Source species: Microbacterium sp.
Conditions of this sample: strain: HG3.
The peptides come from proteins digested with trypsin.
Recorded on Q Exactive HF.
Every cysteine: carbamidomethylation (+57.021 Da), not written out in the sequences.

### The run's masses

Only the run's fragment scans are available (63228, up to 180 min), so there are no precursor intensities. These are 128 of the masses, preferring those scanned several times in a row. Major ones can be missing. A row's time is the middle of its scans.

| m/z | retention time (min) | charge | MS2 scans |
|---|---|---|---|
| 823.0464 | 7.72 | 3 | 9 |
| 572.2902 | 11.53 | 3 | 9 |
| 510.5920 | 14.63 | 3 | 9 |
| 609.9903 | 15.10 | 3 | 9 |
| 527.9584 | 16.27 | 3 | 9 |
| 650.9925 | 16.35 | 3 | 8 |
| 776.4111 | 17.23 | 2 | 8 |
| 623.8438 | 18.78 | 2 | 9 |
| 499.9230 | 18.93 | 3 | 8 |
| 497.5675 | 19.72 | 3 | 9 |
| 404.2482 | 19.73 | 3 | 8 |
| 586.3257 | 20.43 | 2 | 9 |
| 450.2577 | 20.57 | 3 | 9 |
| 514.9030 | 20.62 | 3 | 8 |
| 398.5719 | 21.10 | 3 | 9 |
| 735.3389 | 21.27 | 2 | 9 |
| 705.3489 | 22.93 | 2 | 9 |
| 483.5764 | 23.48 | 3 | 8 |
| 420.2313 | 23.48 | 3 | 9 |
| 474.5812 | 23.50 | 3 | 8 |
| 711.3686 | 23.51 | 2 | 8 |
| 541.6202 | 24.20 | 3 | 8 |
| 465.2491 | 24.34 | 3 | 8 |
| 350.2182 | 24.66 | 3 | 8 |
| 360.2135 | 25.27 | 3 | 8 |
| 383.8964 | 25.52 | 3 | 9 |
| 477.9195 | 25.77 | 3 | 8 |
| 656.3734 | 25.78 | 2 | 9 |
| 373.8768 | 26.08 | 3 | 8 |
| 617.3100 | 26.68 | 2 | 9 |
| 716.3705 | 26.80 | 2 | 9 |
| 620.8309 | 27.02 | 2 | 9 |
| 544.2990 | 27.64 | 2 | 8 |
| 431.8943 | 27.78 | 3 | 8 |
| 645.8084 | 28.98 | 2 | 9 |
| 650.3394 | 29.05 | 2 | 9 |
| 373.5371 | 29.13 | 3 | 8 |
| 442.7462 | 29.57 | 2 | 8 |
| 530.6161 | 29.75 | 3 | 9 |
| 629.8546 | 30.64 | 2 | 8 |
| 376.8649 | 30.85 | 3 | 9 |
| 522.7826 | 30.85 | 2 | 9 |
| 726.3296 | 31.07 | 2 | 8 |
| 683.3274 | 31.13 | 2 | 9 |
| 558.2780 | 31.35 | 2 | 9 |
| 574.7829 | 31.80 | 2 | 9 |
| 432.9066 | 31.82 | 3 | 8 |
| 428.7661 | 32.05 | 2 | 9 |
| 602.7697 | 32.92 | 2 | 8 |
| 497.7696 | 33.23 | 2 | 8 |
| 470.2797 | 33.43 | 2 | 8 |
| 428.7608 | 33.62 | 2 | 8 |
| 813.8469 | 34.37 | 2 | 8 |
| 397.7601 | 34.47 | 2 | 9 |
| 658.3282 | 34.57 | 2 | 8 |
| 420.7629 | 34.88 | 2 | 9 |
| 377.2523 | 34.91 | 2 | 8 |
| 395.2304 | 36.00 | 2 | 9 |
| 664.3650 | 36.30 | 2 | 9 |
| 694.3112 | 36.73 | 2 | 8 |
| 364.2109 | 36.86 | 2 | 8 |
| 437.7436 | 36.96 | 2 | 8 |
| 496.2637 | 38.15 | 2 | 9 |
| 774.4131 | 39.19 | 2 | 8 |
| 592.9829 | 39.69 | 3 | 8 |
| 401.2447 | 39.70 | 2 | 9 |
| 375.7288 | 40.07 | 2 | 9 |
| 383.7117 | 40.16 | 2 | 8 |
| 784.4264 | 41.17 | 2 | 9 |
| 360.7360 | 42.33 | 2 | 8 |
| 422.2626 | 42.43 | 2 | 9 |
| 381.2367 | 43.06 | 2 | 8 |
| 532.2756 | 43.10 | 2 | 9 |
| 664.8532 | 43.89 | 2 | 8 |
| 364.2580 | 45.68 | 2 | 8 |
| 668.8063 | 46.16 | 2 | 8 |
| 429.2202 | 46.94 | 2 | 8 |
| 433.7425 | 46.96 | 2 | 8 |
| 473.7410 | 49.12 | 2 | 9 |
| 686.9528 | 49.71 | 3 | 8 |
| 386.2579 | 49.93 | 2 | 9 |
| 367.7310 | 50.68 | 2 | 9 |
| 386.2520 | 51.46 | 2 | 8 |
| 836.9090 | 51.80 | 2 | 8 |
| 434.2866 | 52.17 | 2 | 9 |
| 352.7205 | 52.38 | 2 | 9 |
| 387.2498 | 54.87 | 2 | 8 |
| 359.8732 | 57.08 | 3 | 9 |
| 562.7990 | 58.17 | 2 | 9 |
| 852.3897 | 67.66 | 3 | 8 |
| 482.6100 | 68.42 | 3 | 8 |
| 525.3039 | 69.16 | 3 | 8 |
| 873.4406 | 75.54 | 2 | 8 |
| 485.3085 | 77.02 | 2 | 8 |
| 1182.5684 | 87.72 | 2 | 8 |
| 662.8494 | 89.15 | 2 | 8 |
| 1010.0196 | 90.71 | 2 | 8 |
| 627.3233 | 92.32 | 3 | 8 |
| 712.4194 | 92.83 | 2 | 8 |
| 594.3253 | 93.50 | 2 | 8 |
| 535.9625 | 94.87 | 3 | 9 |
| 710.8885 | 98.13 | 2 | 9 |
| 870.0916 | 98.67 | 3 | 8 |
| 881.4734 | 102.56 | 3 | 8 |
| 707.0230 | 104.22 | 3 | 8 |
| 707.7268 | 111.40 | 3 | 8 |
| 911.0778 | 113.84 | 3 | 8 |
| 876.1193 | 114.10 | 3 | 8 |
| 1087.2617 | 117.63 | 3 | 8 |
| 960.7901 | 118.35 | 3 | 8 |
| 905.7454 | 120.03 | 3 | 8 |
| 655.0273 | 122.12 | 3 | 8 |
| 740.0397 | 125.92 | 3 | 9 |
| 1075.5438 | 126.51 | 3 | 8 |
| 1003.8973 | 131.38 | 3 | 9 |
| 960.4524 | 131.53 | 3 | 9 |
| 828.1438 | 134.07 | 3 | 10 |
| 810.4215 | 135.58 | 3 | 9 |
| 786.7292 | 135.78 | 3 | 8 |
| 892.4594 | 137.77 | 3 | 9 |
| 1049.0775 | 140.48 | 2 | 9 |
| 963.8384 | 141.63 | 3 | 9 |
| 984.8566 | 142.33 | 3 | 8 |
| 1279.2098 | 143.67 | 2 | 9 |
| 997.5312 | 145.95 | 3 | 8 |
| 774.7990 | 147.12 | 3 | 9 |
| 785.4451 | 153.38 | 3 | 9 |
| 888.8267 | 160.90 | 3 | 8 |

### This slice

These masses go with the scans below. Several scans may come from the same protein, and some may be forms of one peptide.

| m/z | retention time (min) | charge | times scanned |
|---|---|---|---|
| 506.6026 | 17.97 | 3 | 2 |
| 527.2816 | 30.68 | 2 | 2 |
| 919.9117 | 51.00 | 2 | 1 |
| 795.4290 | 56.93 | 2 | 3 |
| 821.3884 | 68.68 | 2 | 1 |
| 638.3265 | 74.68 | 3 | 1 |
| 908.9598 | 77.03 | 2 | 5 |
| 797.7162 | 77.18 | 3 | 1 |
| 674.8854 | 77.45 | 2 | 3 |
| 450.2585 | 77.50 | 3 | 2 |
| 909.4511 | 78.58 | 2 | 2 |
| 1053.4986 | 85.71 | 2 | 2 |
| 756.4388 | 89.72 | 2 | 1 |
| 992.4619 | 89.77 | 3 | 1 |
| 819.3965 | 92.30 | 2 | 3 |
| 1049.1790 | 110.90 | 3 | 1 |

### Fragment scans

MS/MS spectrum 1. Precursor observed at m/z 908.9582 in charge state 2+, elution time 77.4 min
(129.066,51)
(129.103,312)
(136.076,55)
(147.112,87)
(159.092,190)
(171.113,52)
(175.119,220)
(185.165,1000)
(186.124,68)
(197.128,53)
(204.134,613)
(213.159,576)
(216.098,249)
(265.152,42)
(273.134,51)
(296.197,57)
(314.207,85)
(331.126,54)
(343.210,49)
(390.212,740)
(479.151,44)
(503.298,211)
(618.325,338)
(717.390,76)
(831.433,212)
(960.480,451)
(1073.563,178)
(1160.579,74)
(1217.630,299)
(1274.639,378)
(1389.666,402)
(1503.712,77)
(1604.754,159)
Peak identities: 129.103 y1-H2O | 147.112 y1 | 159.092 W immonium | 185.165 a2 | 186.124 y2-H2O | 204.134 y2 | 213.159 b2 | 216.098 int TN | 296.197 b3-H2O | 314.207 b3 | 331.126 int TND | 390.212 y3 | 503.298 y4 | 618.325 y5 | 717.390 y6 | 831.433 y7 | 960.480 y8 | 1073.563 y9 | 1274.639 y12 | 1389.666 y13 | 1503.712 y14 | 1604.754 y15
Best hit: VITNDGGSIENVDIWGK (prob. 0.99)

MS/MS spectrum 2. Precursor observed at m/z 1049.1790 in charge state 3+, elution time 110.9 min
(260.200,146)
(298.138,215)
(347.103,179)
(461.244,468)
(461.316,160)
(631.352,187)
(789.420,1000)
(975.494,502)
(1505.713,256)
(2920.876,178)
Peak identities: 347.103 int ACD | 461.244 y4 | 631.352 y6 | 789.420 y8 | 975.494 y9 | 1505.713 y14
Best hit: SVPVAGGMGGGSADAAAALVACDALWGTGLSQAR at M+1 (prob. 0.60)

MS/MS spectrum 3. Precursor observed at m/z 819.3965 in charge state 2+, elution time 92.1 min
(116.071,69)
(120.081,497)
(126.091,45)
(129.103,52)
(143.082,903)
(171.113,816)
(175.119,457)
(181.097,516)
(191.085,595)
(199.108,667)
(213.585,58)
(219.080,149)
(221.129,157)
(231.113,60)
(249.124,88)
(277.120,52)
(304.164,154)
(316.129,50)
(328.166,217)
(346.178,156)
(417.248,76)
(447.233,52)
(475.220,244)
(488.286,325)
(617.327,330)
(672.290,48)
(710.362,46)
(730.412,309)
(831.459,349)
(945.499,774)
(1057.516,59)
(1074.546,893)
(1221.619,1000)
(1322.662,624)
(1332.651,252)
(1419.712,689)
Peak identities: 120.081 F immonium | 171.113 int PT-CO | 175.119 y1 | 181.097 int PT-H2O | 191.085 a2 | 199.108 int PT | 219.080 b2 | 221.129 int TF-CO | 231.113 int TF-H2O | 249.124 int TF | 277.120 int FE | 304.164 y2 | 328.166 int PTF-H2O | 346.178 int PTF | 417.248 y3 | 475.220 int PTFE | 488.286 y4 | 617.327 y5 | 710.362 y12^2 | 730.412 y6 | 831.459 y7 | 945.499 y8 | 1057.516 y9-NH3 | 1074.546 y9 | 1221.619 y10 | 1322.662 y11 | 1419.712 y12
Best hit: SMPTFENTLEALER (prob. 0.70); SMPTFENTIEALER (prob. 0.25)
Leucine and isoleucine cannot be told apart here.

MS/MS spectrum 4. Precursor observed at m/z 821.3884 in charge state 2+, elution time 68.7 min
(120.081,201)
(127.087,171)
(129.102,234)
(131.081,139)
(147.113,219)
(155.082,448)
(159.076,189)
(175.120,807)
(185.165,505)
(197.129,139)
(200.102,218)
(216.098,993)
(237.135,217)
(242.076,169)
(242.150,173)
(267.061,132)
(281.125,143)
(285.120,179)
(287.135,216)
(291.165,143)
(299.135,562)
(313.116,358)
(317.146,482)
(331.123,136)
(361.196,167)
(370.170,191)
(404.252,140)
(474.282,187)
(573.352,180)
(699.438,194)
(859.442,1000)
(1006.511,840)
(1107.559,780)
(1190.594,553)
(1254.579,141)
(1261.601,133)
Peak identities: 120.081 F immonium | 175.120 y1 | 216.098 b2 | 287.135 int NTA | 299.135 b3-H2O | 317.146 b3 | 361.196 y2 | 370.170 b4-H2O | 474.282 y3 | 573.352 y4 | 859.442 y7 | 1006.511 y8 | 1107.559 y9 | 1190.594 y10-CH4SO
Best hit: TNTAM(ox)TFGNDVLWR (prob. 0.99)

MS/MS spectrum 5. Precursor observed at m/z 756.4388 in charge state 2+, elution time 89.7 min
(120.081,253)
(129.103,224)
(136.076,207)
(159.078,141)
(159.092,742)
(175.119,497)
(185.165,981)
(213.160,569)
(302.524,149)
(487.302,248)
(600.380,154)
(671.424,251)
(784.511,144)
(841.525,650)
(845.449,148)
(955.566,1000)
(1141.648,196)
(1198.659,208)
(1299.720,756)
Peak identities: 159.078 int TG | 159.092 W immonium | 175.119 y1 | 185.165 a2 | 213.160 b2 | 487.302 y5 | 600.380 y6 | 671.424 y7 | 784.511 y8 | 841.525 y9 | 955.566 y10 | 1141.648 y11 | 1198.659 y12 | 1299.720 y13
Best hit: VITGWNGLAIGALAR (prob. 0.98)

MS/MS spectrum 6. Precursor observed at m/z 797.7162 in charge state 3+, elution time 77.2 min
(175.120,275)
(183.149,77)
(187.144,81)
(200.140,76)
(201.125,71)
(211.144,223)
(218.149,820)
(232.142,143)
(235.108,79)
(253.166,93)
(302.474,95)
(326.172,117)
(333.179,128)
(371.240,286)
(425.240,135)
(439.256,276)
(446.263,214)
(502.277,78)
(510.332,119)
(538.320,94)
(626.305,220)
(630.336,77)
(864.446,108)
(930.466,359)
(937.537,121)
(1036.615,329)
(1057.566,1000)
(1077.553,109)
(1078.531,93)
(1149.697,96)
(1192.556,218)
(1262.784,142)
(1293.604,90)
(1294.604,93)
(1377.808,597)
Peak identities: 175.120 y1 | 371.240 y3 | 502.277 y4 | 630.336 y5 | 864.446 b8 | 930.466 y8 | 1192.556 y10 | 1293.604 y11 | 1294.604 y11 13C
Best hit: ERHEALGASFTDFGGWQMPVR (prob. 0.90)

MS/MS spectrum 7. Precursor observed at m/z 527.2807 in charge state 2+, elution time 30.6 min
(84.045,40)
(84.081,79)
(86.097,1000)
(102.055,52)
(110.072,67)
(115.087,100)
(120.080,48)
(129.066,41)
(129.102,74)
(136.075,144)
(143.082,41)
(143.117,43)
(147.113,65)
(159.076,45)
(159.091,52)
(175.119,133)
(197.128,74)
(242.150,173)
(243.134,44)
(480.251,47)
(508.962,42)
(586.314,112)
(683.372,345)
Peak identities: 84.045 E-H2O immonium | 84.081 K-NH3 immonium | 86.097 L/I immonium | 102.055 E immonium | 129.066 b2 | 129.102 y1-H2O | 147.113 y1 | 242.150 b3 | 243.134 int LE | 586.314 y6 | 683.372 y7
Best hit: AGLEPPAVDGK (prob. 0.98)

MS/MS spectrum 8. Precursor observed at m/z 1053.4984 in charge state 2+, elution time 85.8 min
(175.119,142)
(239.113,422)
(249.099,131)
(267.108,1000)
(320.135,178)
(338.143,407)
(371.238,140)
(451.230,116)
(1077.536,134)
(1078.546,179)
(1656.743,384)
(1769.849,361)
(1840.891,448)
Peak identities: 175.119 y1 | 239.113 a2 | 249.099 b2-H2O | 267.108 b2 | 320.135 b3-H2O | 338.143 b3 | 371.238 y3 | 451.230 b4 | 1077.536 y9 | 1078.546 y9 13C
Best hit: HEALGASFTDFGGWQMPVR (prob. 0.90)

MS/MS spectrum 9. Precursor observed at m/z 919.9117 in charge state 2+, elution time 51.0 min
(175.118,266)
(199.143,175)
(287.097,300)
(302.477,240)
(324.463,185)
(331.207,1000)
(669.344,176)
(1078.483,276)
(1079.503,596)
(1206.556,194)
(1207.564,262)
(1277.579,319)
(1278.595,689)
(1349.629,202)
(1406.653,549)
Peak identities: 175.118 y1 | 287.097 b4 | 331.207 y3 | 1078.483 y10 | 1206.556 y11 | 1207.564 y11 13C | 1277.579 y12
Best hit: DGGGFGAAQDSESTIDGVR (prob. 0.90)

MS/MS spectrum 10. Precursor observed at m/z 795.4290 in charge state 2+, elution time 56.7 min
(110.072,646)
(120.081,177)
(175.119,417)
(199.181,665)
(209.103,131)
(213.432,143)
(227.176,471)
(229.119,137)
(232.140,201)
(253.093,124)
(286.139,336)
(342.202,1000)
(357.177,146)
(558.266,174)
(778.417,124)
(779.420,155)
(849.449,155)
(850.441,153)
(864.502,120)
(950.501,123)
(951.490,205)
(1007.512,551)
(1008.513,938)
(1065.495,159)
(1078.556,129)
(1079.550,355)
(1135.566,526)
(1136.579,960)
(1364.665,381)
Peak identities: 175.119 y1 | 199.181 a2 | 227.176 b2 | 229.119 int LD | 286.139 int DLG | 342.202 b3 | 357.177 int DLGA | 778.417 y8 | 849.449 y9 | 950.501 y10 | 1007.512 y11 | 1078.556 y12 | 1135.566 y13
Best hit: ILDLGAGTASSSASLAR (prob. 0.99)

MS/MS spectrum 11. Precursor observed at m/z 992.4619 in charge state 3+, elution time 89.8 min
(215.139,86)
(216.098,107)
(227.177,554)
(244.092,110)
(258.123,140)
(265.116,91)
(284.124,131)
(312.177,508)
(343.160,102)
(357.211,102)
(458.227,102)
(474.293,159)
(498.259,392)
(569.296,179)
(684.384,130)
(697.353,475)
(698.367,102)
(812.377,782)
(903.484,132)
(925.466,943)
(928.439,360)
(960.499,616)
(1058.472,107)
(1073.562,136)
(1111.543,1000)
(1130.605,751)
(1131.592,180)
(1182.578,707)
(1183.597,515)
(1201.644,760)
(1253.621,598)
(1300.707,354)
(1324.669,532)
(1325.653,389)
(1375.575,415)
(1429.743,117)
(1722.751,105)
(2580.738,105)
Peak identities: 216.098 int DQ-CO | 244.092 int DQ | 258.123 int AW | 284.124 b3-H2O | 312.177 y2 | 498.259 y3 | 569.296 y4 | 697.353 y5 | 812.377 y6 | 925.466 y7 | 1058.472 b10 | 1111.543 y8 | 1182.578 y9 | 1253.621 y10 | 1324.669 y11 | 1375.575 b13 | 1722.751 b16
Best hit: ATETFDQGHATSEYLAAAWLDQAWHR (prob. 0.90)

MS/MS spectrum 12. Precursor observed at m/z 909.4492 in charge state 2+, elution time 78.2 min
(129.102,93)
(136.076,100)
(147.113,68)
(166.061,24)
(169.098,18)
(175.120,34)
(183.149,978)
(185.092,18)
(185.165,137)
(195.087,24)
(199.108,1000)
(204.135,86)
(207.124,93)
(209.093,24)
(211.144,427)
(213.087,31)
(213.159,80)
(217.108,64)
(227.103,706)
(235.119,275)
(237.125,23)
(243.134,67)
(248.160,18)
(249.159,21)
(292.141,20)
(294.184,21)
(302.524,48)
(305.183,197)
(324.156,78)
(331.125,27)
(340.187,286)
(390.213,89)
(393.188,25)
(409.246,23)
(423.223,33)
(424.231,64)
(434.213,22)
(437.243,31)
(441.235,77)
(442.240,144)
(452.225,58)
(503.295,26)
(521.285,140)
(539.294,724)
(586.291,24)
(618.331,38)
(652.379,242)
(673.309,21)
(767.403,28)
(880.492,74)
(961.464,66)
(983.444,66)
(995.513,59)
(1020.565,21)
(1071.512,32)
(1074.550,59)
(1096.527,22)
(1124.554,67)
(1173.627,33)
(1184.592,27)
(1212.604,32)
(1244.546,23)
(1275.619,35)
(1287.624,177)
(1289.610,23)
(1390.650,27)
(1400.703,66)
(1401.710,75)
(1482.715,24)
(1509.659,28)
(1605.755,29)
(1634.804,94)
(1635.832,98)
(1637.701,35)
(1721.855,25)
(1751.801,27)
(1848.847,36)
Compared with scan 1, this peptide measures about 0.98 Da heavier. Shared peaks include scan 1's b2, y1, y2, y3, y4 and y5. Moved by the same mass: that scan's y8 to 961.464, y9 to 1074.550, y12 to 1275.619, y13 to 1390.650, y15 to 1605.755.
Peak identities: 129.102 y1-H2O | 147.113 y1 | 185.165 a2 | 204.135 y2 | 213.159 b2 | 390.213 y3 | 503.295 y4 | 618.331 y5 | 961.464 y8 | 1074.550 y9 | 1275.619 y12 | 1390.650 y13 | 1605.755 y15
Best hit: VITNDGGSIEN(deam)VDIWGK (prob. 0.85)

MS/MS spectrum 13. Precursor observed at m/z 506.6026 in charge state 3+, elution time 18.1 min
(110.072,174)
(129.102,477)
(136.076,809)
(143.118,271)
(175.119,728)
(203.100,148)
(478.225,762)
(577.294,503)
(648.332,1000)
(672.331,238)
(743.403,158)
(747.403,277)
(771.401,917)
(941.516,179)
Peak identities: 143.118 a2 | 175.119 y1 | 478.225 y4 | 577.294 y5 | 648.332 y6 | 672.331 b6 | 743.403 a7 | 747.403 y7 | 771.401 b7
Best hit: VAREESVVAVTSDR (prob. 0.90)

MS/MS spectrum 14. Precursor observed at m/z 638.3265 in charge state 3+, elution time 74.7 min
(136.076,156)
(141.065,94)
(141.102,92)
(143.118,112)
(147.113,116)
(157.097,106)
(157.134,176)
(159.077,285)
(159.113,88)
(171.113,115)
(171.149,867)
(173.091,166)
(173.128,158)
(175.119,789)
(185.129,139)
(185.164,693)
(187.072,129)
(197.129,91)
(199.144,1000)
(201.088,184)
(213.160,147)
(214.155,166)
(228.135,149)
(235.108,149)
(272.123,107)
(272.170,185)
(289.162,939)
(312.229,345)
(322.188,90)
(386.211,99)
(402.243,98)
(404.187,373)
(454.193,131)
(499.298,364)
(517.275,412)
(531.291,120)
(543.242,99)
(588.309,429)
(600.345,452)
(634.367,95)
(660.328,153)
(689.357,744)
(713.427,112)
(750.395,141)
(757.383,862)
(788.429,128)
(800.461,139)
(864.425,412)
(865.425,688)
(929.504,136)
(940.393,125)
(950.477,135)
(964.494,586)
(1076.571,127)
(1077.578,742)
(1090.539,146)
Peak identities: 173.091 a2 | 175.119 y1 | 201.088 b2 | 272.123 b3 | 272.170 y2 | 386.211 y3 | 454.193 b5-H2O | 499.298 y4 | 543.242 b6 | 600.345 y5 | 713.427 y6 | 800.461 y7 | 929.504 y8
Best hit: EAAEAAIAAGEESLTLNPR (prob. 0.99)

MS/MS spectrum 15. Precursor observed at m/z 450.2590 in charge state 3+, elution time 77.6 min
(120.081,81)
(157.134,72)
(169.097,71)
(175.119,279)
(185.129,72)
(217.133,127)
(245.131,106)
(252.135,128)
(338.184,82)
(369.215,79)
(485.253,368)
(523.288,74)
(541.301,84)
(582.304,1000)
Peak identities: 120.081 F immonium | 157.134 int AL-CO | 169.097 int PA | 175.119 y1 | 185.129 int AL | 217.133 int PF-CO | 245.131 int PF | 338.184 y2 | 369.215 int PATV | 485.253 y3 | 541.301 int PATVTA | 582.304 y4
Best hit: IPATVTALPFYR (prob. 0.90)

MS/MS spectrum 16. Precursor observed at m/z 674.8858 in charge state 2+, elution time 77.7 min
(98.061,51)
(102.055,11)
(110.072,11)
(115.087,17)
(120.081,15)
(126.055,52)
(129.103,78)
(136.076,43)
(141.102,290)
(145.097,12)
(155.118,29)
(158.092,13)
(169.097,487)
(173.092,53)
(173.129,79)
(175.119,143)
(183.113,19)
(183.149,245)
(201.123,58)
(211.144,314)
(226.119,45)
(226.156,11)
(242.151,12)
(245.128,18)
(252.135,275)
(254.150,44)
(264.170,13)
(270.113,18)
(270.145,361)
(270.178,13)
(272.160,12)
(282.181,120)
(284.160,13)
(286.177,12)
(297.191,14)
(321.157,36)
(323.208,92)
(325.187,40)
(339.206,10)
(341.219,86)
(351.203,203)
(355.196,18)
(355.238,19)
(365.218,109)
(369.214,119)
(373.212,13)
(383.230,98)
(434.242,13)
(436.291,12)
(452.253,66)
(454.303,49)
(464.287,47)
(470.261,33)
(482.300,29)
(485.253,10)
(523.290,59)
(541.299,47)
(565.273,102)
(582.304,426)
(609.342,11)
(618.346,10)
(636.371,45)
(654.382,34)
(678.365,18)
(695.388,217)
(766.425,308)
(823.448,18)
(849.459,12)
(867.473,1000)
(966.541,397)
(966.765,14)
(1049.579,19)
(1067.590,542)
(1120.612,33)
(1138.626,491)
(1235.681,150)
The same neutral mass as scan 15, at another charge and at about the same time. Recurring here: scan 15's y1, y3 and y4.
Peak identities: 120.081 F immonium | 136.076 Y immonium | 141.102 int PA-CO | 145.097 int AT-CO | 158.092 y1-NH3 | 169.097 int PA | 173.092 int AT | 173.129 int TV-CO | 175.119 y1 | 183.113 int TV-H2O | 183.149 a2 | 201.123 int TV | 211.144 b2 | 245.128 int PF | 252.135 int PAT-H2O | 254.150 int ATV-H2O | 264.170 b3-H2O | 270.145 int PAT | 272.160 int ATV | 282.181 b3 | 286.177 int TAL | 321.157 y2-NH3 | 365.218 b4-H2O | 369.214 int PATV | 383.230 b4 | 434.242 y7^2 | 454.303 a5 | 464.287 b5-H2O | 470.261 int PATVT | 482.300 b5 | 485.253 y3 | 541.299 int PATVTA | 565.273 y4-NH3 | 582.304 y4 | 609.342 y11-H2O^2 | 618.346 y11^2 | 636.371 b7-H2O | 654.382 b7 | 678.365 y5-NH3 | 695.388 y5 | 766.425 y6 | 849.459 y7-H2O | 867.473 y7 | 966.541 y8 | 1049.579 y9-H2O | 1067.590 y9 | 1120.612 y10-H2O | 1138.626 y10 | 1235.681 y11
Best hit: IPATVTALPFYR (prob. 0.99)

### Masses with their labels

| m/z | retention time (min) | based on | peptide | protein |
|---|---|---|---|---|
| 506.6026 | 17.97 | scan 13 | VAREESVVAVTSDR | - |
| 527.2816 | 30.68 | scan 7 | AGLEPPAVDGK | Thioredoxin domain-containing protein (A0AAD3X437) |
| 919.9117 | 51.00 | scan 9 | DGGGFGAAQDSESTIDGVR | Thioredoxin domain-containing protein (A0AAD3X437) |
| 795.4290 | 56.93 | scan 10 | ILDLGAGTASSSASLAR | menG |
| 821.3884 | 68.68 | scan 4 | TNTAM(ox)TFGNDVLWR | menG |
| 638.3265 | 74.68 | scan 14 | EAAEAAIAAGEESLTLNPR | - |
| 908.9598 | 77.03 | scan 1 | VITNDGGSIENVDIWGK | - |
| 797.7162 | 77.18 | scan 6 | ERHEALGASFTDFGGWQMPVR | Glycine cleavage system protein T (A0ACD4B2Q3) |
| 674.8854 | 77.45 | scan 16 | IPATVTALPFYR | Glycine cleavage system protein T (A0ACD4B2Q3) |
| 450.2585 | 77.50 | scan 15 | IPATVTALPFYR | Glycine cleavage system protein T (A0ACD4B2Q3) |
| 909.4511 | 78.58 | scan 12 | VITNDGGSIEN(deam)VDIWGK | - |
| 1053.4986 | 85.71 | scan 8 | HEALGASFTDFGGWQMPVR | Glycine cleavage system protein T (A0ACD4B2Q3) |
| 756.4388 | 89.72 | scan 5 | VITGWNGLAIGALAR | Thioredoxin domain-containing protein (A0AAD3X437) |
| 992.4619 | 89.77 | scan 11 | ATETFDQGHATSEYLAAAWLDQAWHR | dcp |
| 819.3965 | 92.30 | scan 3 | SMPTFENTLEALER (I or L uncertain) | dcp |
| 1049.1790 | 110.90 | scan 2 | SVPVAGGMGGGSADAAAALVACDALWGTGLSQAR at M+1 (uncertain) | - |

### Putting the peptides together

- Scans 3 and 11: 2 peptides of Peptidyl-dipeptidase Dcp (dcp, A0A4Y4B8A6, Microbacterium maritypicum). These scans cover residues 52-65 and 540-565 of its 683 residues.
- Scans 4 and 10: 2 peptides of Demethylmenaquinone methyltransferase (menG, A0AAD3X311, Microbacterium maritypicum). These scans cover residues 32-45 and 60-76 of its 239 residues.
- Scans 5, 7 and 9: 3 peptides of Thioredoxin domain-containing protein (F6W70_04505, A0AAD3X437, Microbacterium maritypicum). These scans cover residues 299-317 and 331-356 of its 600 residues.
- Scans 6, 8, 15 and 16: 3 peptides of Glycine cleavage system protein T (NMQ05_11875, A0ACD4B2Q3, Microbacterium maritypicum). These scans cover residues 11-31 and 386-397 of its 400 residues.